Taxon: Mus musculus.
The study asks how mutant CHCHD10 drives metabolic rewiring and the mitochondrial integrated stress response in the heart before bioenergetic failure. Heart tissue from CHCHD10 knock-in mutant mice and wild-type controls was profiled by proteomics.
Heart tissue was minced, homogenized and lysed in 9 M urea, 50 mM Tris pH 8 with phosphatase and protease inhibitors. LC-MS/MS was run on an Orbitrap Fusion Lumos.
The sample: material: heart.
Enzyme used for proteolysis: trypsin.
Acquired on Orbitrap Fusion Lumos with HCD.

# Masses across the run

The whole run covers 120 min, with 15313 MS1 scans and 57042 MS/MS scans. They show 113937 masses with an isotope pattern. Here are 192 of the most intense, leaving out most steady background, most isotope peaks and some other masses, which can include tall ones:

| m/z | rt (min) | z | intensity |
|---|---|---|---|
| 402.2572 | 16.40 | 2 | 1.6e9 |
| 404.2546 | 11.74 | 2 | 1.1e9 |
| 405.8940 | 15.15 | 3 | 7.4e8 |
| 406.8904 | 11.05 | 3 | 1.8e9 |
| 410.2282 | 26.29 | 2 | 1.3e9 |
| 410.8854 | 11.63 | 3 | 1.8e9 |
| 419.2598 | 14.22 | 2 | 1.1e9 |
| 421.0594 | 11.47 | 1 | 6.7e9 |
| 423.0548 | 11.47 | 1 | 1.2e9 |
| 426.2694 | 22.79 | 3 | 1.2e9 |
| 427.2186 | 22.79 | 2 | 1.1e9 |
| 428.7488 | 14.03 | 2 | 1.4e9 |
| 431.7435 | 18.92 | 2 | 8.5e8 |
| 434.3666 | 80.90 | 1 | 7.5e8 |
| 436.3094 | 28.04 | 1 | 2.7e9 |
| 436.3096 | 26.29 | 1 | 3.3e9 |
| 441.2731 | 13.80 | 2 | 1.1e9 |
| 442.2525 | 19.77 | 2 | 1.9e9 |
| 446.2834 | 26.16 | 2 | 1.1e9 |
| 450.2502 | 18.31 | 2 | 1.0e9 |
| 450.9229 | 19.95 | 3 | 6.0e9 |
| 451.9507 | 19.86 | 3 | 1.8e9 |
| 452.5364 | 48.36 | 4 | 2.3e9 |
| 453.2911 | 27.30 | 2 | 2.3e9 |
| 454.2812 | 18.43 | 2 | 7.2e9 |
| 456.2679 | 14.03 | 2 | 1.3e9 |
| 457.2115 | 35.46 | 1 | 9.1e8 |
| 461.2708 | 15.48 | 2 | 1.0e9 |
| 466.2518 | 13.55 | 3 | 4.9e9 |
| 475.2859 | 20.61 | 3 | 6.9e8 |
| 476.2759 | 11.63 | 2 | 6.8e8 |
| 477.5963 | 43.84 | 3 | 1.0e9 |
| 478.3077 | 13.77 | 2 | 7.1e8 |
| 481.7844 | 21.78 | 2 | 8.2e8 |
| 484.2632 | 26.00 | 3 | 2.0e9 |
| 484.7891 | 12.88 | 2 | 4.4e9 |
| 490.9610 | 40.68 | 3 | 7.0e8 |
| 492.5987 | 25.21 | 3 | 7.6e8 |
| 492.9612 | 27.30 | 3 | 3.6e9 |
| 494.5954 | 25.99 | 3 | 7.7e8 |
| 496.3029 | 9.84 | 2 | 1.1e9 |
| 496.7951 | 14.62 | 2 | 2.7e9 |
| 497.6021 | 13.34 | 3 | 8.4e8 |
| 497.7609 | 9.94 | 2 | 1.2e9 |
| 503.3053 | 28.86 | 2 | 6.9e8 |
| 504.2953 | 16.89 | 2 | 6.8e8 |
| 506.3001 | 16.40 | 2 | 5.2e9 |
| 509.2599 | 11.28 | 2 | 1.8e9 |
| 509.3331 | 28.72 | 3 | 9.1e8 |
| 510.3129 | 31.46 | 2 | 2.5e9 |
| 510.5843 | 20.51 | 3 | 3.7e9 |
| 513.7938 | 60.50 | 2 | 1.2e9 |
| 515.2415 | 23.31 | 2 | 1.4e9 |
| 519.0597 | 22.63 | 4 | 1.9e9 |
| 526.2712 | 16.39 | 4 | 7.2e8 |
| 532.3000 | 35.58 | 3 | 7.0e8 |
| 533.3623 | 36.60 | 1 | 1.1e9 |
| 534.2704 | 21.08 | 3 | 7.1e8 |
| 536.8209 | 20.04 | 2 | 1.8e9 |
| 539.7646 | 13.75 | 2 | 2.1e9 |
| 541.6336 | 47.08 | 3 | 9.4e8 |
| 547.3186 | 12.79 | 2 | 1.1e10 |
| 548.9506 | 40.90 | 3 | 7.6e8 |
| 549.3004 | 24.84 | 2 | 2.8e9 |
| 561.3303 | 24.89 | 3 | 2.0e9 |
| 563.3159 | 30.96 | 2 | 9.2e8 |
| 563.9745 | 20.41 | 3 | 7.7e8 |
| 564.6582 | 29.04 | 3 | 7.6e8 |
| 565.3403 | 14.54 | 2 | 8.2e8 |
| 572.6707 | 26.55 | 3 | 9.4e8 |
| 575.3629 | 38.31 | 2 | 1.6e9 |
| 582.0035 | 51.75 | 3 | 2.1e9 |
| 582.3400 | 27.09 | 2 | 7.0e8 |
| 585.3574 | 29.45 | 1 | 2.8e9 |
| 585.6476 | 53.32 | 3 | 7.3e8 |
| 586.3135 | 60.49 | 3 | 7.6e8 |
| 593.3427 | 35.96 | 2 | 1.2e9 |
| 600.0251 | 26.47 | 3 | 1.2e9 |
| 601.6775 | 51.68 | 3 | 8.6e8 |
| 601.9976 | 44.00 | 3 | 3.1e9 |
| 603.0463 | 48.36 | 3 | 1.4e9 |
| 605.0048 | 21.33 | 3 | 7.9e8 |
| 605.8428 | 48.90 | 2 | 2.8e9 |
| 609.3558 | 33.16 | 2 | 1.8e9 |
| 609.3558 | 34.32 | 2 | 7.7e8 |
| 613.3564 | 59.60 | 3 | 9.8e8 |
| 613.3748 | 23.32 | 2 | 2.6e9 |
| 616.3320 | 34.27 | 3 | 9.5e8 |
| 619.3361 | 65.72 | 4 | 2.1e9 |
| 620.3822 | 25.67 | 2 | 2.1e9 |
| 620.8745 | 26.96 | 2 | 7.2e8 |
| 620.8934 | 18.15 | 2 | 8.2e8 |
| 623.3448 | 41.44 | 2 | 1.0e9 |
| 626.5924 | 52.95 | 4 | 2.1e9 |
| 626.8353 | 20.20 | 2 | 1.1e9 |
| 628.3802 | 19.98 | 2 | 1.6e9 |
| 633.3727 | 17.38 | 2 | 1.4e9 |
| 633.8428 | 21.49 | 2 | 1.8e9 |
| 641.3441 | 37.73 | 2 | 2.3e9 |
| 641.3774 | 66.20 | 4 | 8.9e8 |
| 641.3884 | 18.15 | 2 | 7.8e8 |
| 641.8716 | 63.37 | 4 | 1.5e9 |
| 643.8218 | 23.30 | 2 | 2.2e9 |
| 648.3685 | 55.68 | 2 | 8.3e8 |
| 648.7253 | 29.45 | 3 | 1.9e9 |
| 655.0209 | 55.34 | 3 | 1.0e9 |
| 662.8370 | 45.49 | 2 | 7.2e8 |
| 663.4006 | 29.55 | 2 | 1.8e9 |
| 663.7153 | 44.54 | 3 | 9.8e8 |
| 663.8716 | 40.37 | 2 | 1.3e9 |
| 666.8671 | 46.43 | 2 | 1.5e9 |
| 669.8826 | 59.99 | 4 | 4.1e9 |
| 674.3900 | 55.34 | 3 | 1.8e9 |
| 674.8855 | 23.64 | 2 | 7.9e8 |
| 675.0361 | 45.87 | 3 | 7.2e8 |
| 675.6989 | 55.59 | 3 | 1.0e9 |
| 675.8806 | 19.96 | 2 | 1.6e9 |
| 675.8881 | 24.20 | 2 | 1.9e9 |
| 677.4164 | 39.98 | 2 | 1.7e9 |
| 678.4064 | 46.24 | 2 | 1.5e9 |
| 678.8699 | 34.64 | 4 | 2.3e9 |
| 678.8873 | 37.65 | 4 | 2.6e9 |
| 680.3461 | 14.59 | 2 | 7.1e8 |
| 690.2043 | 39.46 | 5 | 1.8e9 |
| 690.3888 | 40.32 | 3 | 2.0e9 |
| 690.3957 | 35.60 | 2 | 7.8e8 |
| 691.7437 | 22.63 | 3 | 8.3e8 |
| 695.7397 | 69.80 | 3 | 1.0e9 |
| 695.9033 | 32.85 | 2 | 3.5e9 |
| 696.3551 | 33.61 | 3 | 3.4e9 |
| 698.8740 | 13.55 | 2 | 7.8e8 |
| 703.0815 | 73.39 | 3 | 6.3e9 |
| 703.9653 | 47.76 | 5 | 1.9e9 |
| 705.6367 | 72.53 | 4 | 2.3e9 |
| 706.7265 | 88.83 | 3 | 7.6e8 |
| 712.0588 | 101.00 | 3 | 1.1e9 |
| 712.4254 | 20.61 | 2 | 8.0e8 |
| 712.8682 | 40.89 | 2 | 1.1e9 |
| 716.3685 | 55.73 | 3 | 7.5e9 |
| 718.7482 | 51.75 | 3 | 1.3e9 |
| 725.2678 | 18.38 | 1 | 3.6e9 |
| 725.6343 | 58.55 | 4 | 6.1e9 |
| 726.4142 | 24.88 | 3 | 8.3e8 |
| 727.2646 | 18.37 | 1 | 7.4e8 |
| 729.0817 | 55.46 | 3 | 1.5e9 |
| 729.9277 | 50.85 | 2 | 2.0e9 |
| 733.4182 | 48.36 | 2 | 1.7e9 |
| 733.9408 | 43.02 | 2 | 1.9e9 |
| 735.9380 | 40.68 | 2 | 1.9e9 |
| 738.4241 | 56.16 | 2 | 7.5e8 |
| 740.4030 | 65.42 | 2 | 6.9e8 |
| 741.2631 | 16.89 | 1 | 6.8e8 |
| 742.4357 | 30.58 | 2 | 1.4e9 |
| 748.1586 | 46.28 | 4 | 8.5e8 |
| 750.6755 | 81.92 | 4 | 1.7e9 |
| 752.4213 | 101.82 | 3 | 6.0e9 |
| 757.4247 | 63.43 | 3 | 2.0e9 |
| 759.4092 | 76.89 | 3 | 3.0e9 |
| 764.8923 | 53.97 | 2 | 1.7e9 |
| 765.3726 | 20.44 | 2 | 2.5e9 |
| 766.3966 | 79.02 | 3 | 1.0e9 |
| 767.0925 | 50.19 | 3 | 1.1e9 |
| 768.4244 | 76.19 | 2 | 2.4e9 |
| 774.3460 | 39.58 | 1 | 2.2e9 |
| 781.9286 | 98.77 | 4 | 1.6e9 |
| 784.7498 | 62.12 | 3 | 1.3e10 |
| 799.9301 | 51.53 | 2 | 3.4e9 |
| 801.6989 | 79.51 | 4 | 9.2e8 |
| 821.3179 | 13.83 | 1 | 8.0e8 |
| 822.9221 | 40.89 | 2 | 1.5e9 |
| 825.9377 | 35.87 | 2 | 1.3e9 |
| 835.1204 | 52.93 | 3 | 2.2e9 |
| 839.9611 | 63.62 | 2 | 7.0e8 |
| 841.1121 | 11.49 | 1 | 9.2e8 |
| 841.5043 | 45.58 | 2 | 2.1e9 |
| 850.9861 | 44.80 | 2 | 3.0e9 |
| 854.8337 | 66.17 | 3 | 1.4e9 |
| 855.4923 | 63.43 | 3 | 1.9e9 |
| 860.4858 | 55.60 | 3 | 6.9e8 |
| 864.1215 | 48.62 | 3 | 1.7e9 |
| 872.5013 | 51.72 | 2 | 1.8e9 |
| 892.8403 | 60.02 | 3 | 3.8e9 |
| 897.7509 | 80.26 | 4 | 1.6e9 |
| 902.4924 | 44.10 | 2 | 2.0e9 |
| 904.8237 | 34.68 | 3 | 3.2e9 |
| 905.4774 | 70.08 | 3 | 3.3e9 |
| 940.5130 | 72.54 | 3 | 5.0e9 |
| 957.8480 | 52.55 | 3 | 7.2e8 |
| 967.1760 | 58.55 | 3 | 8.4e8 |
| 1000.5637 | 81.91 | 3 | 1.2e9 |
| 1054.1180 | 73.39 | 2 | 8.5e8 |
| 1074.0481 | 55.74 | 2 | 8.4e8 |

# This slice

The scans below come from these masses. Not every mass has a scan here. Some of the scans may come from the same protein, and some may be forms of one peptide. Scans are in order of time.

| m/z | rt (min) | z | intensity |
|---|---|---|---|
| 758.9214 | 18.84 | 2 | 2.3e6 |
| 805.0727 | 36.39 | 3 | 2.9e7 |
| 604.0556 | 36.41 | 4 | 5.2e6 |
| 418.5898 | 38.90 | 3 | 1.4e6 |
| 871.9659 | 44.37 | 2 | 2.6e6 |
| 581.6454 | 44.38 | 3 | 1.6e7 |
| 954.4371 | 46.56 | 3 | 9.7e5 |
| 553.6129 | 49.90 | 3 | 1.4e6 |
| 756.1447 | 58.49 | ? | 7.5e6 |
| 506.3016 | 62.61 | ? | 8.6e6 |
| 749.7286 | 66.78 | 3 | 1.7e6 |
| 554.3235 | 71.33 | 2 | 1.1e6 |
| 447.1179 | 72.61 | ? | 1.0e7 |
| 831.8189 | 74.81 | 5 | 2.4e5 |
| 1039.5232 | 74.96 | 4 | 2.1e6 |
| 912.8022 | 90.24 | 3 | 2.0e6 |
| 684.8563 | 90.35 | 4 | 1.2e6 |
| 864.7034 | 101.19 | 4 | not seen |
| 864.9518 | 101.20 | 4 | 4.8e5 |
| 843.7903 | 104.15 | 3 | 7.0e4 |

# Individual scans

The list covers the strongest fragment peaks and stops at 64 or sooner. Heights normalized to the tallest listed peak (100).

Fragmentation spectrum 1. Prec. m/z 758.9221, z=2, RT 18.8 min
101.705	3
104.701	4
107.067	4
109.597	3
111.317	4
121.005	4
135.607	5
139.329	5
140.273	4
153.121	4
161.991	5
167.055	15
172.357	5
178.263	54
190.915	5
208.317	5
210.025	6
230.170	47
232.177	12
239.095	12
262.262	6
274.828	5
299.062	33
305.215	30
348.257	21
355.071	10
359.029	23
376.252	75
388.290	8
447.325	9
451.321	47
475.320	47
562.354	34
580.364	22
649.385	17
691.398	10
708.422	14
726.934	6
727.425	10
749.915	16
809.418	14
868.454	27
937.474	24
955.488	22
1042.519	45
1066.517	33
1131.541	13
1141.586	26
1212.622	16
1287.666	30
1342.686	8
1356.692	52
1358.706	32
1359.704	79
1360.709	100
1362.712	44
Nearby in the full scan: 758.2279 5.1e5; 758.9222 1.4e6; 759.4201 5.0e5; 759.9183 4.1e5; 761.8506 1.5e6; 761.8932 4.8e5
Best match: (tmtpro)-AVSSC(cam)QEK(tmtpro) [almost certain]
Fragment ions:
101.705	3 unknown
104.701	4 unknown
107.067	4 unknown
109.597	3 unknown
111.317	4 unknown
121.005	4 unknown
135.607	5 unknown
139.329	5 unknown
140.273	4 unknown
153.121	4 unknown
161.991	5 unknown
167.055	15 unknown
172.357	5 unknown
178.263	54 unknown
190.915	5 unknown
208.317	5 unknown
210.025	6 unknown
230.170	47 unknown
232.177	12 unknown
239.095	12 unknown
262.262	6 unknown
274.828	5 unknown
299.062	33 unknown
305.215	30 cleaved tag
348.257	21 a(1)
355.071	10 unknown
359.029	23 unknown
376.252	75 b(1)
388.290	8 unknown
447.325	9 a(2)
451.321	47 y(1)
475.320	47 b(2)
562.354	34 b(3)
580.364	22 y(2)
649.385	17 b(4)
691.398	10 y(3)-NH3
708.422	14 y(3)
726.934	6 unknown
727.425	10 unknown
749.915	16 parent-H2O++
809.418	14 b(5)
868.454	27 y(4)
937.474	24 b(6)
955.488	22 y(5)
1042.519	45 y(6)
1066.517	33 b(7)
1131.541	13 unknown
1141.586	26 y(7)
1212.622	16 unknown
1287.666	30 unknown
1342.686	8 unknown
1356.692	52 unknown
1358.706	32 unknown
1359.704	79 unknown
1360.709	100 unknown
1362.712	44 unknown

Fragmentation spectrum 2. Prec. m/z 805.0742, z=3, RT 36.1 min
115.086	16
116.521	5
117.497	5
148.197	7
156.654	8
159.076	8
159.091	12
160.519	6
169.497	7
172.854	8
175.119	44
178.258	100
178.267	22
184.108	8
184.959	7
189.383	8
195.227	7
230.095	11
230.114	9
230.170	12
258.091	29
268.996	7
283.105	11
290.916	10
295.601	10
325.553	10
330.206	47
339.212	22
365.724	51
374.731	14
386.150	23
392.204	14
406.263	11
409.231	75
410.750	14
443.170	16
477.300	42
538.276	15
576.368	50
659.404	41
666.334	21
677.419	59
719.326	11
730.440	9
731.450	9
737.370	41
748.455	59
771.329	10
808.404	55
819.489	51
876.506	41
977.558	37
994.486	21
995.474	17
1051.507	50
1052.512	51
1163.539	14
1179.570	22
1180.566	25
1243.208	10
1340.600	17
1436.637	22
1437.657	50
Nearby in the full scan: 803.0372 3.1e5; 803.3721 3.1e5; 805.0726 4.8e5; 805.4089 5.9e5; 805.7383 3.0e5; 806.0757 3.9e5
Best match: (tmtpro)-TAVTAAGTPC(cam)QGWAAQEPHR [almost certain]
Fragment ions:
115.086	16 unknown
116.521	5 unknown
117.497	5 unknown
148.197	7 unknown
156.654	8 unknown
159.076	8 internal GT
159.091	12 immonium W
160.519	6 unknown
169.497	7 unknown
172.854	8 unknown
175.119	44 y(1)
178.258	100 unknown
178.267	22 unknown
184.108	8 unknown
184.959	7 unknown
189.383	8 unknown
195.227	7 unknown
230.095	11 internal PC(cam)-CO
230.114	9 internal AGT
230.170	12 unknown
258.091	29 internal PC(cam)
268.996	7 unknown
283.105	11 unknown
290.916	10 unknown
295.601	10 unknown
325.553	10 unknown
330.206	47 unknown
339.212	22 unknown
365.724	51 unknown
374.731	14 unknown
386.150	23 internal PC(cam)Q
392.204	14 y(3)-NH3
406.263	11 b(1)
409.231	75 y(3)
410.750	14 unknown
443.170	16 internal PC(cam)QG
477.300	42 b(2)
538.276	15 y(4)
576.368	50 b(3)
659.404	41 b(4)-H2O
666.334	21 y(5)
677.419	59 b(4)
719.326	11 unknown
730.440	9 b(5)-H2O
731.450	9 unknown
737.370	41 y(6)
748.455	59 b(5)
771.329	10 unknown
808.404	55 y(7)
819.489	51 b(6)
876.506	41 b(7)
977.558	37 b(8)
994.486	21 y(8)
995.474	17 y(19)-H2O++
1051.507	50 y(9)
1052.512	51 y(9) isotope
1163.539	14 unknown
1179.570	22 y(10)
1180.566	25 y(10) isotope
1243.208	10 unknown
1340.600	17 unknown
1436.637	22 y(12)
1437.657	50 unknown

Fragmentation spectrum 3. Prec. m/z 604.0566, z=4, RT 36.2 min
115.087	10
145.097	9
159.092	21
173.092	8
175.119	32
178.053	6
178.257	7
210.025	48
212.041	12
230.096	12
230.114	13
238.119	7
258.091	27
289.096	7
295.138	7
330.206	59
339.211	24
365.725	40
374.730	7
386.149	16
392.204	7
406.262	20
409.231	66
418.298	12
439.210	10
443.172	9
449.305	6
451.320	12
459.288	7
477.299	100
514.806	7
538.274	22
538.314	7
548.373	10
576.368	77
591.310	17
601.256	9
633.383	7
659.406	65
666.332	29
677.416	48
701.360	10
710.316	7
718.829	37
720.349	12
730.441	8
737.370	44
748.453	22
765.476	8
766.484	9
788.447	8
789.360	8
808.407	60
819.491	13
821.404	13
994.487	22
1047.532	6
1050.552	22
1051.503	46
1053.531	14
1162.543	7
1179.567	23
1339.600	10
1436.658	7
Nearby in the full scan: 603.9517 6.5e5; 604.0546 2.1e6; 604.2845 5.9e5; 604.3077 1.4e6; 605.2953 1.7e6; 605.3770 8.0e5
The same neutral mass as scan 2, at another charge and at about the same time. The peaks in common include scan 2's y(4), y(5), y(6), y(7), y(8), y(9), y(10) and y(12).
Best match: (tmtpro)-TAVTAAGTPC(cam)QGWAAQEPHR [almost certain]
Fragment ions:
115.087	10 unknown
145.097	9 internal TA-CO
159.092	21 immonium W
173.092	8 internal TA
175.119	32 y(1)
178.053	6 unknown
178.257	7 unknown
210.025	48 unknown
212.041	12 unknown
230.096	12 internal PC(cam)-CO
230.114	13 internal AGT
238.119	7 unknown
258.091	27 internal PC(cam)
289.096	7 internal C(cam)Q
295.138	7 unknown
330.206	59 unknown
339.211	24 unknown
365.725	40 unknown
374.730	7 unknown
386.149	16 internal PC(cam)Q
392.204	7 y(3)-NH3
406.262	20 b(1)
409.231	66 y(3)
418.298	12 unknown
439.210	10 unknown
443.172	9 internal PC(cam)QG
449.305	6 a(2)
451.320	12 unknown
459.288	7 b(2)-H2O
477.299	100 b(2)
514.806	7 unknown
538.274	22 y(4)
538.314	7 unknown
548.373	10 a(3)
576.368	77 b(3)
591.310	17 unknown
601.256	9 unknown
633.383	7 unknown
659.406	65 b(4)-H2O
666.332	29 y(5)
677.416	48 b(4)
701.360	10 unknown
710.316	7 y(12)-NH3++
718.829	37 y(12)++
720.349	12 y(6)-NH3
730.441	8 b(5)-H2O
737.370	44 y(6)
748.453	22 b(5)
765.476	8 unknown
766.484	9 unknown
788.447	8 unknown
789.360	8 unknown
808.407	60 y(7)
819.491	13 b(6)
821.404	13 unknown
994.487	22 y(8)
1047.532	6 unknown
1050.552	22 unknown
1051.503	46 y(9)
1053.531	14 unknown
1162.543	7 y(10)-NH3
1179.567	23 y(10)
1339.600	10 y(11)
1436.658	7 y(12)

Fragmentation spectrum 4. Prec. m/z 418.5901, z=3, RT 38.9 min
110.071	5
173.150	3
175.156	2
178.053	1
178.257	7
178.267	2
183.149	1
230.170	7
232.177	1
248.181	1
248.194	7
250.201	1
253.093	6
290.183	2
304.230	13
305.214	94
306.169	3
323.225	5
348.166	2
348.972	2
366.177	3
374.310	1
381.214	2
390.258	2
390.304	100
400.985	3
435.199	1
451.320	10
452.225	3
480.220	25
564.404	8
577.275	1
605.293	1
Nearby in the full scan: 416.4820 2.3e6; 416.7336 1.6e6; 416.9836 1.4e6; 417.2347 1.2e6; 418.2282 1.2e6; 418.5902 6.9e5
Best match: HDLNPLIK(tmtpro) [almost certain]
Fragment ions:
110.071	5 immonium H
173.150	3 unknown
175.156	2 unknown
178.053	1 unknown
178.257	7 unknown
178.267	2 unknown
183.149	1 unknown
230.170	7 unknown
232.177	1 unknown
248.181	1 unknown
248.194	7 unknown
250.201	1 unknown
253.093	6 b(2)
290.183	2 unknown
304.230	13 unknown
305.214	94 cleaved tag
306.169	3 unknown
323.225	5 unknown
348.166	2 b(3)-H2O
348.972	2 unknown
366.177	3 b(3)
374.310	1 unknown
381.214	2 unknown
390.258	2 unknown
390.304	100 unknown
400.985	3 unknown
435.199	1 unknown
451.320	10 y(1)
452.225	3 a(4)
480.220	25 b(4)
564.404	8 y(2)
577.275	1 b(5)
605.293	1 unknown

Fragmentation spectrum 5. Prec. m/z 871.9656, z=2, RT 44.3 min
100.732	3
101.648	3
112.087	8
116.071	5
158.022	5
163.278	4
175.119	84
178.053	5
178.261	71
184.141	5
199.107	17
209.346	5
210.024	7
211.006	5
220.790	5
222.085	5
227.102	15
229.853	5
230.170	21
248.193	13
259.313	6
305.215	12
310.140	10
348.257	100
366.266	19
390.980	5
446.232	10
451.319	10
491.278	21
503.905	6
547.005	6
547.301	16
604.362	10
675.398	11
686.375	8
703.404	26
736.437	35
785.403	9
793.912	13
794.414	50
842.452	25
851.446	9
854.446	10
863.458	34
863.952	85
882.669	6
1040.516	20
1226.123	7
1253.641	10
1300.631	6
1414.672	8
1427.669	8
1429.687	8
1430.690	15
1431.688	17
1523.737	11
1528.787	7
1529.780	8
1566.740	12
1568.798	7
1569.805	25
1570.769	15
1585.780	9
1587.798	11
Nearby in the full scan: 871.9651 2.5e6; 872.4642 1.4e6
Best match: (tmtpro)-GELASYDMQLRR [highly likely]
Fragment ions:
100.732	3 unknown
101.648	3 unknown
112.087	8 immonium R-NH3
116.071	5 unknown
158.022	5 unknown
163.278	4 unknown
175.119	84 y(1)
178.053	5 unknown
178.261	71 unknown
184.141	5 unknown
199.107	17 unknown
209.346	5 unknown
210.024	7 unknown
211.006	5 unknown
220.790	5 unknown
222.085	5 unknown
227.102	15 unknown
229.853	5 unknown
230.170	21 unknown
248.193	13 unknown
259.313	6 unknown
305.215	12 cleaved tag
310.140	10 unknown
348.257	100 unknown
366.266	19 unknown
390.980	5 unknown
446.232	10 unknown
451.319	10 unknown
491.278	21 b(2)
503.905	6 unknown
547.005	6 unknown
547.301	16 unknown
604.362	10 b(3)
675.398	11 b(4)
686.375	8 y(5)-NH3
703.404	26 y(5)
736.437	35 unknown
785.403	9 unknown
793.912	13 unknown
794.414	50 unknown
842.452	25 unknown
851.446	9 unknown
854.446	10 unknown
863.458	34 parent-NH3++
863.952	85 unknown
882.669	6 unknown
1040.516	20 b(7)
1226.123	7 unknown
1253.641	10 unknown
1300.631	6 unknown
1414.672	8 unknown
1427.669	8 unknown
1429.687	8 unknown
1430.690	15 unknown
1431.688	17 unknown
1523.737	11 unknown
1528.787	7 unknown
1529.780	8 unknown
1566.740	12 unknown
1568.798	7 b(11)
1569.805	25 unknown
1570.769	15 unknown
1585.780	9 unknown
1587.798	11 unknown

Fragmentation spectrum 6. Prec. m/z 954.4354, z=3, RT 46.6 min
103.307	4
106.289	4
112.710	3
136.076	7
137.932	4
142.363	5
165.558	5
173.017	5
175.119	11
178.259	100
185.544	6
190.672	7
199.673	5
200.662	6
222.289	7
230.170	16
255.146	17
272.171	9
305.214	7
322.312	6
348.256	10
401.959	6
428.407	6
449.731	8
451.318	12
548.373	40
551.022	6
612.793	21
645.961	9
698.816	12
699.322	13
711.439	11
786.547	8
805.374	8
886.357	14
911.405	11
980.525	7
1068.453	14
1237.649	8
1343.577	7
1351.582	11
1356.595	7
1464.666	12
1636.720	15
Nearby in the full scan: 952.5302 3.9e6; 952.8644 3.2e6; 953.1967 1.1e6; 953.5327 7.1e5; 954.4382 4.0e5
Best match: (tmtpro)-NYC(cam)RNPDGDVNGPWC(cam)YTTNPR isolated at M+1 [highly likely]
Fragment ions:
103.307	4 unknown
106.289	4 unknown
112.710	3 unknown
136.076	7 immonium Y
137.932	4 unknown
142.363	5 unknown
165.558	5 unknown
173.017	5 unknown
175.119	11 y(1)
178.259	100 unknown
185.544	6 unknown
190.672	7 unknown
199.673	5 unknown
200.662	6 unknown
222.289	7 unknown
230.170	16 unknown
255.146	17 y(2)-NH3
272.171	9 y(2)
305.214	7 cleaved tag
322.312	6 unknown
348.256	10 unknown
401.959	6 unknown
428.407	6 unknown
449.731	8 b(4)++
451.318	12 unknown
548.373	40 unknown
551.022	6 unknown
612.793	21 b(7)++
645.961	9 unknown
698.816	12 b(9)++
699.322	13 b(9)++ isotope
711.439	11 unknown
786.547	8 unknown
805.374	8 b(11)++
886.357	14 unknown
911.405	11 y(7)
980.525	7 unknown
1068.453	14 unknown
1237.649	8 unknown
1343.577	7 unknown
1351.582	11 unknown
1356.595	7 unknown
1464.666	12 y(12)
1636.720	15 y(14)

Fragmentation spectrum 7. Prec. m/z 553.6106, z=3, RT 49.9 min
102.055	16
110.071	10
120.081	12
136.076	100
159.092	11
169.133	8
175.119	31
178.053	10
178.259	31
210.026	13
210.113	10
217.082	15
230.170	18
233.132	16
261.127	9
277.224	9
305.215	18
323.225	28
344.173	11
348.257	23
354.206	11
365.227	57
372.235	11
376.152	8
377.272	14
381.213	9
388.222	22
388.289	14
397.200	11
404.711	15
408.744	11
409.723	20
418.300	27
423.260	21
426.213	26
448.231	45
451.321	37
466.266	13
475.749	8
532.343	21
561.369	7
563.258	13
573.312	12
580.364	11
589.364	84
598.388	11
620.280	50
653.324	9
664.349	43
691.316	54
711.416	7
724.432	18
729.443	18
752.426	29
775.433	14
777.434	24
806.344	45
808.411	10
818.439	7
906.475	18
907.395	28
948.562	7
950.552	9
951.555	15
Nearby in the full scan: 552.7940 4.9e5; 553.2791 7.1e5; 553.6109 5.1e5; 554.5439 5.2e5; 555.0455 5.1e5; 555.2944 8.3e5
Best match: (tmtpro)-LNGYTDAGDSWR [almost certain]
Fragment ions:
102.055	16 unknown
110.071	10 unknown
120.081	12 unknown
136.076	100 immonium Y
159.092	11 immonium W
169.133	8 unknown
175.119	31 y(1)
178.053	10 unknown
178.259	31 unknown
210.026	13 unknown
210.113	10 unknown
217.082	15 internal TD
230.170	18 unknown
233.132	16 unknown
261.127	9 unknown
277.224	9 unknown
305.215	18 cleaved tag
323.225	28 unknown
344.173	11 y(2)-NH3
348.257	23 unknown
354.206	11 unknown
365.227	57 unknown
372.235	11 unknown
376.152	8 unknown
377.272	14 unknown
381.213	9 unknown
388.222	22 unknown
388.289	14 unknown
397.200	11 unknown
404.711	15 unknown
408.744	11 unknown
409.723	20 unknown
418.300	27 b(1)
423.260	21 unknown
426.213	26 unknown
448.231	45 y(3)
451.321	37 unknown
466.266	13 unknown
475.749	8 unknown
532.343	21 b(2)
561.369	7 a(3)
563.258	13 y(4)
573.312	12 unknown
580.364	11 unknown
589.364	84 b(3)
598.388	11 unknown
620.280	50 y(5)
653.324	9 unknown
664.349	43 unknown
691.316	54 y(6)
711.416	7 unknown
724.432	18 a(4)
729.443	18 unknown
752.426	29 b(4)
775.433	14 unknown
777.434	24 unknown
806.344	45 y(7)
808.411	10 unknown
818.439	7 unknown
906.475	18 unknown
907.395	28 y(8)
948.562	7 unknown
950.552	9 unknown
951.555	15 unknown

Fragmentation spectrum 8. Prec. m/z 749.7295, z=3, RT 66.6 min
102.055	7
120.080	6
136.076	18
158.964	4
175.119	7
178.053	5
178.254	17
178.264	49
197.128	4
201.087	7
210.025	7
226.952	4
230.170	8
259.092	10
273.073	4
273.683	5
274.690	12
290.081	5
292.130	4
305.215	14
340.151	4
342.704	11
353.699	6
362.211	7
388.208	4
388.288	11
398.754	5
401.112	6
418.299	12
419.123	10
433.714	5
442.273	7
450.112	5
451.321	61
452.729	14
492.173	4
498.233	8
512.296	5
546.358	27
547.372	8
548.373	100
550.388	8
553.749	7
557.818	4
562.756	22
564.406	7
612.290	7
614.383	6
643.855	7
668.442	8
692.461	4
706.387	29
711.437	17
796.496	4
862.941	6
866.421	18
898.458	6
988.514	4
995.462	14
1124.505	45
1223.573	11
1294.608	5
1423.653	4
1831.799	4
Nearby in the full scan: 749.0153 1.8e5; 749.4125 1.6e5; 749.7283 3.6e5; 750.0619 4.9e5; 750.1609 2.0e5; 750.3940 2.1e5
Best match: (tmtpro)-LQC(cam)C(cam)EEVAELYPK(tmtpro) [almost certain]
Fragment ions:
102.055	7 immonium E
120.080	6 unknown
136.076	18 immonium Y
158.964	4 unknown
175.119	7 unknown
178.053	5 unknown
178.254	17 unknown
178.264	49 unknown
197.128	4 unknown
201.087	7 internal AE
210.025	7 unknown
226.952	4 unknown
230.170	8 unknown
259.092	10 internal EE
273.073	4 unknown
273.683	5 unknown
274.690	12 y(2)++
290.081	5 internal C(cam)E
292.130	4 unknown
305.215	14 cleaved tag
340.151	4 unknown
342.704	11 unknown
353.699	6 unknown
362.211	7 unknown
388.208	4 unknown
388.288	11 unknown
398.754	5 unknown
401.112	6 internal C(cam)EE-H2O
418.299	12 b(1)
419.123	10 internal C(cam)EE
433.714	5 unknown
442.273	7 unknown
450.112	5 internal C(cam)C(cam)E
451.321	61 y(1)
452.729	14 unknown
492.173	4 unknown
498.233	8 unknown
512.296	5 unknown
546.358	27 b(2)
547.372	8 unknown
548.373	100 y(2)
550.388	8 unknown
553.749	7 unknown
557.818	4 unknown
562.756	22 unknown
564.406	7 unknown
612.290	7 unknown
614.383	6 unknown
643.855	7 unknown
668.442	8 unknown
692.461	4 unknown
706.387	29 b(3)
711.437	17 y(3)
796.496	4 unknown
862.941	6 unknown
866.421	18 b(4)
898.458	6 unknown
988.514	4 unknown
995.462	14 b(5)
1124.505	45 b(6)
1223.573	11 b(7)
1294.608	5 b(8)
1423.653	4 b(9)
1831.799	4 unknown

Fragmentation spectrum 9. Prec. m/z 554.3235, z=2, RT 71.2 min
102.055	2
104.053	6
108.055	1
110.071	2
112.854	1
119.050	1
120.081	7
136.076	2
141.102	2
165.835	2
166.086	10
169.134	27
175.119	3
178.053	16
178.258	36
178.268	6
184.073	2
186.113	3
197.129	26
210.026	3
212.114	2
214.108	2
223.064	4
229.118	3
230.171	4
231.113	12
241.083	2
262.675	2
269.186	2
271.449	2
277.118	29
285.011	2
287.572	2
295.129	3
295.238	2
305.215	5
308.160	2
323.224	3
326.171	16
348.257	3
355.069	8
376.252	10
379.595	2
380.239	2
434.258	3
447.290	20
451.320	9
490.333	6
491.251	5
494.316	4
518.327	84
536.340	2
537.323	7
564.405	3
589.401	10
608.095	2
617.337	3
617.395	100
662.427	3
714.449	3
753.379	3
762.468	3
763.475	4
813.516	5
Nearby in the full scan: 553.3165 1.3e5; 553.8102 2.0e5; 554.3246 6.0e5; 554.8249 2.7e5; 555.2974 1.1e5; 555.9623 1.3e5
Best match: (tmtpro)-AAAVPVEF [almost certain]
Fragment ions:
102.055	2 immonium E
104.053	6 unknown
108.055	1 unknown
110.071	2 unknown
112.854	1 unknown
119.050	1 unknown
120.081	7 immonium F
136.076	2 unknown
141.102	2 unknown
165.835	2 unknown
166.086	10 y(1)
169.134	27 internal VP-CO
175.119	3 unknown
178.053	16 unknown
178.258	36 unknown
178.268	6 unknown
184.073	2 unknown
186.113	3 unknown
197.129	26 internal VP
210.026	3 unknown
212.114	2 unknown
214.108	2 unknown
223.064	4 unknown
229.118	3 internal VE
230.171	4 unknown
231.113	12 unknown
241.083	2 unknown
262.675	2 unknown
269.186	2 unknown
271.449	2 unknown
277.118	29 y(2)-H2O
285.011	2 unknown
287.572	2 unknown
295.129	3 y(2)
295.238	2 unknown
305.215	5 cleaved tag
308.160	2 internal PVE-H2O
323.224	3 unknown
326.171	16 internal PVE
348.257	3 a(1)
355.069	8 unknown
376.252	10 b(1)
379.595	2 unknown
380.239	2 unknown
434.258	3 unknown
447.290	20 b(2)
451.320	9 unknown
490.333	6 a(3)
491.251	5 y(4)
494.316	4 unknown
518.327	84 b(3)
536.340	2 unknown
537.323	7 unknown
564.405	3 unknown
589.401	10 a(4)
608.095	2 unknown
617.337	3 unknown
617.395	100 b(4)
662.427	3 unknown
714.449	3 b(5)
753.379	3 unknown
762.468	3 unknown
763.475	4 unknown
813.516	5 b(6)

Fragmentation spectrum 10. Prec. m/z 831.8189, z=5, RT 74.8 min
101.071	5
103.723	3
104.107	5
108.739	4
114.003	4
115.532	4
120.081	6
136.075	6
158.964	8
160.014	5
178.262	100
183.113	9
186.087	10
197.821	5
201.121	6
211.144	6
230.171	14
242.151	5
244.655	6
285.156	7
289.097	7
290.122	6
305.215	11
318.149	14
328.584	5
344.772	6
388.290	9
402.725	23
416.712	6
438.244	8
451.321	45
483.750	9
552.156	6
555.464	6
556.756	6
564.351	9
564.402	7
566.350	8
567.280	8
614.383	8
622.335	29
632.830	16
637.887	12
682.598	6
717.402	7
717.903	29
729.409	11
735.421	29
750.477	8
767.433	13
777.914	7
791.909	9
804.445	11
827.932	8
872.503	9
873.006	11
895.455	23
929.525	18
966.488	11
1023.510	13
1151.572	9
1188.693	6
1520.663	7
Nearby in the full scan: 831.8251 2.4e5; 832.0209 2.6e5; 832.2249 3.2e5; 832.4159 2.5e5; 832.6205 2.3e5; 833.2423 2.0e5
Best match: (tmtpro)-STELC(cam)AGQLAGGVDSC(cam)QGDSGGPLVC(cam)FEK(tmtpro)DK(tmtpro) [highly likely]
Fragment ions:
101.071	5 immonium Q
103.723	3 unknown
104.107	5 unknown
108.739	4 unknown
114.003	4 unknown
115.532	4 unknown
120.081	6 immonium F
136.075	6 unknown
158.964	8 unknown
160.014	5 unknown
178.262	100 unknown
183.113	9 unknown
186.087	10 internal AGG
197.821	5 unknown
201.121	6 unknown
211.144	6 unknown
230.171	14 unknown
242.151	5 internal LAG
244.655	6 unknown
285.156	7 internal AGGV
289.097	7 internal C(cam)AG
290.122	6 unknown
305.215	11 cleaved tag
318.149	14 unknown
328.584	5 unknown
344.772	6 unknown
388.290	9 unknown
402.725	23 unknown
416.712	6 unknown
438.244	8 unknown
451.321	45 y(1)
483.750	9 unknown
552.156	6 unknown
555.464	6 unknown
556.756	6 unknown
564.351	9 y(4)++
564.402	7 unknown
566.350	8 y(2)
567.280	8 unknown
614.383	8 unknown
622.335	29 b(3)
632.830	16 unknown
637.887	12 y(5)++
682.598	6 unknown
717.402	7 b(4)-H2O
717.903	29 y(6)++
729.409	11 unknown
735.421	29 b(4)
750.477	8 unknown
767.433	13 y(7)++
777.914	7 unknown
791.909	9 unknown
804.445	11 unknown
827.932	8 unknown
872.503	9 y(9)++
873.006	11 y(9)++ isotope
895.455	23 b(5)
929.525	18 y(11)++
966.488	11 b(6)
1023.510	13 b(7)
1151.572	9 b(8)
1188.693	6 unknown
1520.663	7 unknown

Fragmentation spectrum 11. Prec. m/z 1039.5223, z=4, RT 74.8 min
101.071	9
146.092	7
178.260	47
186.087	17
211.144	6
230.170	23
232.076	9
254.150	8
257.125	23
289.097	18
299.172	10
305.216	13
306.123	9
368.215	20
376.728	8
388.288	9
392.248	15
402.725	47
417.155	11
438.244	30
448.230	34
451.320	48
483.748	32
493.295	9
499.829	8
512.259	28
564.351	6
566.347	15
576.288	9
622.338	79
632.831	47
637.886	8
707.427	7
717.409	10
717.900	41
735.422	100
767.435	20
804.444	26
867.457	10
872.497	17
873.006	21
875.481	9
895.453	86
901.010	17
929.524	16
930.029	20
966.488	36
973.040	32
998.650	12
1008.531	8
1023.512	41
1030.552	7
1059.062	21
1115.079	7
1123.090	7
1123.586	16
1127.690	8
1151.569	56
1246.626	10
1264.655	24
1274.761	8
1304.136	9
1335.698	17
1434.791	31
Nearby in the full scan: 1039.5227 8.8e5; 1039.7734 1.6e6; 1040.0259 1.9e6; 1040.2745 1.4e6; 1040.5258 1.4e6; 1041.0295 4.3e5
Same neutral mass as scan 10, at another charge and at about the same time. Recurring here: that scan's y(1), y(2), y(4)++, y(5)++, y(6)++, y(7)++, y(9)++ and y(11)++.
Best match: (tmtpro)-STELC(cam)AGQLAGGVDSC(cam)QGDSGGPLVC(cam)FEK(tmtpro)DK(tmtpro) [almost certain]
Fragment ions:
101.071	9 immonium Q
146.092	7 unknown
178.260	47 unknown
186.087	17 internal GQ
211.144	6 internal PL
230.170	23 unknown
232.076	9 internal C(cam)A
254.150	8 unknown
257.125	23 internal AGQ
289.097	18 internal C(cam)Q
299.172	10 internal GQL
305.216	13 cleaved tag
306.123	9 unknown
368.215	20 unknown
376.728	8 unknown
388.288	9 unknown
392.248	15 b(1)
402.725	47 unknown
417.155	11 internal C(cam)AGQ
438.244	30 unknown
448.230	34 unknown
451.320	48 y(1)
483.748	32 unknown
493.295	9 b(2)
499.829	8 y(3)++
512.259	28 unknown
564.351	6 y(4)++
566.347	15 y(2)
576.288	9 unknown
622.338	79 b(3)
632.831	47 unknown
637.886	8 y(5)++
707.427	7 a(4)
717.409	10 b(4)-H2O
717.900	41 y(6)++
735.422	100 b(4)
767.435	20 y(7)++
804.444	26 unknown
867.457	10 a(5)
872.497	17 y(9)++
873.006	21 y(9)++ isotope
875.481	9 unknown
895.453	86 b(5)
901.010	17 y(10)++
929.524	16 y(11)++
930.029	20 y(11)++ isotope
966.488	36 b(6)
973.040	32 y(12)++
998.650	12 y(3)
1008.531	8 unknown
1023.512	41 b(7)
1030.552	7 y(13)++
1059.062	21 y(14)++
1115.079	7 unknown
1123.090	7 y(15)++
1123.586	16 y(15)++ isotope
1127.690	8 y(4)
1151.569	56 b(8)
1246.626	10 y(17)++
1264.655	24 b(9)
1274.761	8 y(5)
1304.136	9 y(18)++
1335.698	17 b(10)
1434.791	31 y(6)

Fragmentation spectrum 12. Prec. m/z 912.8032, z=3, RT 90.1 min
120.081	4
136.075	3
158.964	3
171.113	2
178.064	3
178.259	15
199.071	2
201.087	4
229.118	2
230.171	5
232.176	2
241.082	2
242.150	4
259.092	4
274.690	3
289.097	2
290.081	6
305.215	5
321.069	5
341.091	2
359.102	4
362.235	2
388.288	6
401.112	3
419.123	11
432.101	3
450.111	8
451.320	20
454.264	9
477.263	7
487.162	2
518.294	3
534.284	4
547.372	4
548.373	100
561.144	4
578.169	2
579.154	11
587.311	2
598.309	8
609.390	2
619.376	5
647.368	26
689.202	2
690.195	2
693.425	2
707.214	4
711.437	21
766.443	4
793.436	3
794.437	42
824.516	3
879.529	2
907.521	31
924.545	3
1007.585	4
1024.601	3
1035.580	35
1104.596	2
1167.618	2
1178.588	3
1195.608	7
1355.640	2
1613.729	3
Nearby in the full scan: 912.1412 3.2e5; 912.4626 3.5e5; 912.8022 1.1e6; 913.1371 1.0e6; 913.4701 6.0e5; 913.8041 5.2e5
Compared with scan 8, this peptide measures about 489.22 Da heavier. Recurring here: scan 8's y(1), y(2), y(2)++ and y(3). Shifted by that mass: that scan's b(1) to 907.521 (b(6) here), b(2) to 1035.580 (b(7) here), b(3) to 1195.608 (b(8) here), b(4) to 1355.640 (b(9) here), b(6) to 1613.729 (b(11) here).
Best match: (tmtpro)-GDGLFLQC(cam)C(cam)EEVAELYPK(tmtpro) [almost certain]
Fragment ions:
120.081	4 immonium F
136.075	3 immonium Y
158.964	3 unknown
171.113	2 internal GL
178.064	3 unknown
178.259	15 unknown
199.071	2 unknown
201.087	4 internal AE
229.118	2 internal EV
230.171	5 unknown
232.176	2 unknown
241.082	2 internal EE-H2O
242.150	4 internal LQ
259.092	4 internal EE
274.690	3 y(2)++
289.097	2 internal QC(cam)
290.081	6 internal C(cam)E
305.215	5 cleaved tag
321.069	5 internal C(cam)C(cam)
341.091	2 unknown
359.102	4 unknown
362.235	2 b(1)
388.288	6 unknown
401.112	3 internal C(cam)EE-H2O
419.123	11 internal C(cam)EE
432.101	3 internal C(cam)C(cam)E-H2O
450.111	8 internal C(cam)C(cam)E
451.320	20 y(1)
454.264	9 unknown
477.263	7 b(2)
487.162	2 unknown
518.294	3 unknown
534.284	4 b(3)
547.372	4 unknown
548.373	100 y(2)
561.144	4 unknown
578.169	2 internal QC(cam)C(cam)E
579.154	11 internal C(cam)C(cam)EE
587.311	2 unknown
598.309	8 unknown
609.390	2 unknown
619.376	5 a(4)
647.368	26 b(4)
689.202	2 unknown
690.195	2 unknown
693.425	2 y(3)-H2O
707.214	4 unknown
711.437	21 y(3)
766.443	4 a(5)
793.436	3 unknown
794.437	42 b(5)
824.516	3 y(4)
879.529	2 a(6)
907.521	31 b(6)
924.545	3 unknown
1007.585	4 a(7)
1024.601	3 y(6)
1035.580	35 b(7)
1104.596	2 unknown
1167.618	2 a(8)
1178.588	3 b(8)-NH3
1195.608	7 b(8)
1355.640	2 b(9)
1613.729	3 b(11)

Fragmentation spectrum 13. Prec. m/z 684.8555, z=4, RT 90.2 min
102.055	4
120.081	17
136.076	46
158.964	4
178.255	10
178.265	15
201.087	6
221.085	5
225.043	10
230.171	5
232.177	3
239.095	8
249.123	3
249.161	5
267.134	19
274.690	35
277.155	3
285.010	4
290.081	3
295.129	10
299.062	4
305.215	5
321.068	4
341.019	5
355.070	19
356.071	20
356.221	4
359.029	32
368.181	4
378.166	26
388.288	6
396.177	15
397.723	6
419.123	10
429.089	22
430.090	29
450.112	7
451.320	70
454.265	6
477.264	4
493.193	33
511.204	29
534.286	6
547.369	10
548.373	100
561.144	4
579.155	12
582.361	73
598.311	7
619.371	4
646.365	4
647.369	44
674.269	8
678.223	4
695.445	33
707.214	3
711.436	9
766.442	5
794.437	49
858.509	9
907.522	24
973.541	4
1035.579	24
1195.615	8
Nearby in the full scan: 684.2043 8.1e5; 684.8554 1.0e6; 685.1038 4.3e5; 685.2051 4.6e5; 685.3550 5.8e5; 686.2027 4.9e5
The same neutral mass as scan 12, in a different charge state and at about the same time. The peaks in common include that scan's b(5), b(6), b(7), b(8), y(1), y(2), y(2)++ and y(3).
Best match: (tmtpro)-GDGLFLQC(cam)C(cam)EEVAELYPK(tmtpro) [almost certain]
Fragment ions:
102.055	4 immonium E
120.081	17 immonium F
136.076	46 immonium Y
158.964	4 unknown
178.255	10 unknown
178.265	15 unknown
201.087	6 internal AE
221.085	5 unknown
225.043	10 unknown
230.171	5 unknown
232.177	3 unknown
239.095	8 unknown
249.123	3 unknown
249.161	5 internal LY-CO
267.134	19 unknown
274.690	35 y(2)++
277.155	3 internal LY
285.010	4 unknown
290.081	3 internal C(cam)E
295.129	10 unknown
299.062	4 unknown
305.215	5 cleaved tag
321.068	4 internal C(cam)C(cam)
341.019	5 unknown
355.070	19 unknown
356.071	20 unknown
356.221	4 y(3)++
359.029	32 unknown
368.181	4 unknown
378.166	26 unknown
388.288	6 unknown
396.177	15 unknown
397.723	6 unknown
419.123	10 internal C(cam)EE
429.089	22 unknown
430.090	29 unknown
450.112	7 internal C(cam)C(cam)E
451.320	70 y(1)
454.265	6 unknown
477.264	4 b(2)
493.193	33 unknown
511.204	29 unknown
534.286	6 b(3)
547.369	10 unknown
548.373	100 y(2)
561.144	4 unknown
579.155	12 internal C(cam)C(cam)EE
582.361	73 unknown
598.311	7 unknown
619.371	4 a(4)
646.365	4 unknown
647.369	44 b(4)
674.269	8 unknown
678.223	4 unknown
695.445	33 unknown
707.214	3 unknown
711.436	9 y(3)
766.442	5 a(5)
794.437	49 b(5)
858.509	9 unknown
907.522	24 b(6)
973.541	4 unknown
1035.579	24 b(7)
1195.615	8 b(8)

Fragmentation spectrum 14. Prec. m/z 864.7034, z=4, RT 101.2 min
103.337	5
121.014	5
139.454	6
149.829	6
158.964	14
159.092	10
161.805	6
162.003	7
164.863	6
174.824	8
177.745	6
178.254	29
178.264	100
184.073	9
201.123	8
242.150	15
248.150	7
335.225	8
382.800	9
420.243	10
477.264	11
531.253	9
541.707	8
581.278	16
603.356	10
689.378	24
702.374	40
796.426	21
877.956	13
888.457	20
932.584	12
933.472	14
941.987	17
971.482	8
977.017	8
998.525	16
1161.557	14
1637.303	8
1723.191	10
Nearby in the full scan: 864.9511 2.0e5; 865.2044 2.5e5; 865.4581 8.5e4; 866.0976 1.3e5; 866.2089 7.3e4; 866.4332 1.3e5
Best match: (tmtpro)-DGPQWTDGVTVLQYVDGDLC(cam)PDK(tmtpro)IR [almost certain]
Fragment ions:
103.337	5 unknown
121.014	5 unknown
139.454	6 unknown
149.829	6 unknown
158.964	14 unknown
159.092	10 immonium W
161.805	6 unknown
162.003	7 unknown
164.863	6 unknown
174.824	8 unknown
177.745	6 unknown
178.254	29 unknown
178.264	100 unknown
184.073	9 unknown
201.123	8 internal VT
242.150	15 internal LQ
248.150	7 unknown
335.225	8 unknown
382.800	9 unknown
420.243	10 b(1)
477.264	11 b(2)
531.253	9 unknown
541.707	8 unknown
581.278	16 unknown
603.356	10 y(7)++
689.378	24 y(9)++
702.374	40 b(4)
796.426	21 y(11)++
877.956	13 y(12)++
888.457	20 b(5)
932.584	12 y(5)
933.472	14 y(13)-NH3++
941.987	17 y(13)++
971.482	8 b(6)-H2O
977.017	8 unknown
998.525	16 y(14)++
1161.557	14 b(8)
1637.303	8 unknown
1723.191	10 unknown

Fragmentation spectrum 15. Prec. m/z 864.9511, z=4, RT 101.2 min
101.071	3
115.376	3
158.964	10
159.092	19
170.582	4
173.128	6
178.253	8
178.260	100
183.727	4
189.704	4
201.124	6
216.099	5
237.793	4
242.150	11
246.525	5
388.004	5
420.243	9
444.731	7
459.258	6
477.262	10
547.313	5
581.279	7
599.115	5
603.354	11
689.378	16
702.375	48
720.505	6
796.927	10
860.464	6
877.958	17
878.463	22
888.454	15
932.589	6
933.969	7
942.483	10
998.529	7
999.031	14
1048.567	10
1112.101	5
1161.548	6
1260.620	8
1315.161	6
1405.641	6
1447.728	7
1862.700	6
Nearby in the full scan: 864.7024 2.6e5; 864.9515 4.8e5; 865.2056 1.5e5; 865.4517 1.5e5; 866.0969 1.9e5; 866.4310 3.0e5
Best match: (tmtpro)-DGPQWTDGVTVLQYVDGDLC(cam)PDK(tmtpro)IR isolated at M+1 [more likely than not] or (tmtpro)-DGPQWTDGVTVLQ(deam)YVDGDLC(cam)PDK(tmtpro)IR [less likely]
Fragment ions, assuming the first:
101.071	3 immonium Q
115.376	3 unknown
158.964	10 unknown
159.092	19 immonium W
170.582	4 unknown
173.128	6 unknown
178.253	8 unknown
178.260	100 unknown
183.727	4 unknown
189.704	4 unknown
201.124	6 unknown
216.099	5 unknown
237.793	4 unknown
242.150	11 unknown
246.525	5 unknown
388.004	5 unknown
420.243	9 b(1)
444.731	7 unknown
459.258	6 b(2)-H2O
477.262	10 b(2)
547.313	5 unknown
581.279	7 unknown
599.115	5 unknown
603.354	11 y(7)++
689.378	16 y(9)++
702.375	48 b(4)
720.505	6 y(3)
796.927	10 unknown
860.464	6 a(5)
877.958	17 y(12)++
878.463	22 y(12)++ isotope
888.454	15 b(5)
932.589	6 y(5)
933.969	7 unknown
942.483	10 unknown
998.529	7 y(14)++
999.031	14 y(14)++ isotope
1048.567	10 unknown
1112.101	5 unknown
1161.548	6 b(8)
1260.620	8 b(9)
1315.161	6 unknown
1405.641	6 unknown
1447.728	7 unknown
1862.700	6 unknown

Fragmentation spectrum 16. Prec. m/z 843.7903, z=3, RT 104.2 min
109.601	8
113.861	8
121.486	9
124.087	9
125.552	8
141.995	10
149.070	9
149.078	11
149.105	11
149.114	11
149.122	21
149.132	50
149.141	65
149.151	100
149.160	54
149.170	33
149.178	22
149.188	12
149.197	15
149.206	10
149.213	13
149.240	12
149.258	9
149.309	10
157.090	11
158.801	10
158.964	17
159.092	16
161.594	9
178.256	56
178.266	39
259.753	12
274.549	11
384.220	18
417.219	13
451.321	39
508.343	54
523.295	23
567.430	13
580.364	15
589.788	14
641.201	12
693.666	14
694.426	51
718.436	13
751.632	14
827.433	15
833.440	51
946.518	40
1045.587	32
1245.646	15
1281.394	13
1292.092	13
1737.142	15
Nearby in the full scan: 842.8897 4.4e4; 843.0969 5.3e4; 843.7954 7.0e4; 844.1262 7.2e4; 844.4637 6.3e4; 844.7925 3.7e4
Best match: (tmtpro)-QEEAALVSQEFAEVWGK(tmtpro) [highly likely]
Fragment ions:
109.601	8 unknown
113.861	8 unknown
121.486	9 unknown
124.087	9 unknown
125.552	8 unknown
141.995	10 unknown
149.070	9 unknown
149.078	11 unknown
149.105	11 unknown
149.114	11 unknown
149.122	21 unknown
149.132	50 unknown
149.141	65 unknown
149.151	100 unknown
149.160	54 unknown
149.170	33 unknown
149.178	22 unknown
149.188	12 unknown
149.197	15 unknown
149.206	10 unknown
149.213	13 unknown
149.240	12 unknown
149.258	9 unknown
149.309	10 unknown
157.090	11 unknown
158.801	10 unknown
158.964	17 unknown
159.092	16 immonium W
161.594	9 unknown
178.256	56 unknown
178.266	39 unknown
259.753	12 unknown
274.549	11 unknown
384.220	18 unknown
417.219	13 unknown
451.321	39 y(1)
508.343	54 y(2)
523.295	23 unknown
567.430	13 unknown
580.364	15 unknown
589.788	14 unknown
641.201	12 unknown
693.666	14 unknown
694.426	51 y(3)
718.436	13 unknown
751.632	14 unknown
827.433	15 unknown
833.440	51 b(5)
946.518	40 b(6)
1045.587	32 b(7)
1245.646	15 unknown
1281.394	13 unknown
1292.092	13 unknown
1737.142	15 unknown

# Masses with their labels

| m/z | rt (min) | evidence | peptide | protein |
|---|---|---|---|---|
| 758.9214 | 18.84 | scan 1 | (tmtpro)-AVSSC(cam)QEK(tmtpro) | Igf2r |
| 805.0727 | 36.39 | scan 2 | (tmtpro)-TAVTAAGTPC(cam)QGWAAQEPHR | Plg |
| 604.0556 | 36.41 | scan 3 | (tmtpro)-TAVTAAGTPC(cam)QGWAAQEPHR | Plg |
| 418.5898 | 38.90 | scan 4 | HDLNPLIK(tmtpro) | Igf2r |
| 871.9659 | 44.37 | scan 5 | (tmtpro)-GELASYDMQLRR | Idh3b |
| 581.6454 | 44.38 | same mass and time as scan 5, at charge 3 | (tmtpro)-GELASYDMQLRR | Idh3b |
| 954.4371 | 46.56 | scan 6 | (tmtpro)-NYC(cam)RNPDGDVNGPWC(cam)YTTNPR isolated at M+1 | Plg |
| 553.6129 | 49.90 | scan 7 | (tmtpro)-LNGYTDAGDSWR | Ace |
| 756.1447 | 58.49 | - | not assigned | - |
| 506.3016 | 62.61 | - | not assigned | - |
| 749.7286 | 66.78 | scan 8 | (tmtpro)-LQC(cam)C(cam)EEVAELYPK(tmtpro) | Idh3b |
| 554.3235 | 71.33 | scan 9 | (tmtpro)-AAAVPVEF | Idh3b |
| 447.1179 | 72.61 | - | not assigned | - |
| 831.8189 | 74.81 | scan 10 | (tmtpro)-STELC(cam)AGQLAGGVDSC(cam)QGDSGGPLVC(cam)FEK(tmtpro)DK(tmtpro) | Plg |
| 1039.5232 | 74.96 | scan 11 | (tmtpro)-STELC(cam)AGQLAGGVDSC(cam)QGDSGGPLVC(cam)FEK(tmtpro)DK(tmtpro) | Plg |
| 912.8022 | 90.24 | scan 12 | (tmtpro)-GDGLFLQC(cam)C(cam)EEVAELYPK(tmtpro) | Idh3b |
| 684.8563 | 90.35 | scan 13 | (tmtpro)-GDGLFLQC(cam)C(cam)EEVAELYPK(tmtpro) | Idh3b |
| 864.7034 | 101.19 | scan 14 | (tmtpro)-DGPQWTDGVTVLQYVDGDLC(cam)PDK(tmtpro)IR | Igf2r |
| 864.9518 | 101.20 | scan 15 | (tmtpro)-DGPQWTDGVTVLQYVDGDLC(cam)PDK(tmtpro)IR isolated at M+1 (uncertain) | Igf2r |
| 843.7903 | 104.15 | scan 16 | (tmtpro)-QEEAALVSQEFAEVWGK(tmtpro) | Ace |

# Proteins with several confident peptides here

- Scans 1, 4, 14 and 15: 3 peptides of Cation-independent mannose-6-phosphate receptor (Igf2r, Q07113). These scans cover residues 179-186, 1271-1278 and 1435-1459 of its 2483 residues.
- Scans 2, 3, 6, 10 and 11: 3 peptides of Plasminogen (Plg, P20918). These scans cover residues 493-512, 529-549 and 743-773 of its 812 residues.
- Scans 5, 8, 9, 12 and 13: 4 peptides of Isocitrate dehydrogenase [NAD] subunit, mitochondrial (Idh3b, Q91VA7). These scans cover residues 72-79, 122-133 and 224-241 of its 384 residues.
- Scans 7 and 16: 2 peptides of Angiotensin-converting enzyme (Ace, P09470). These scans cover residues 88-104 and 820-831 of its 1312 residues.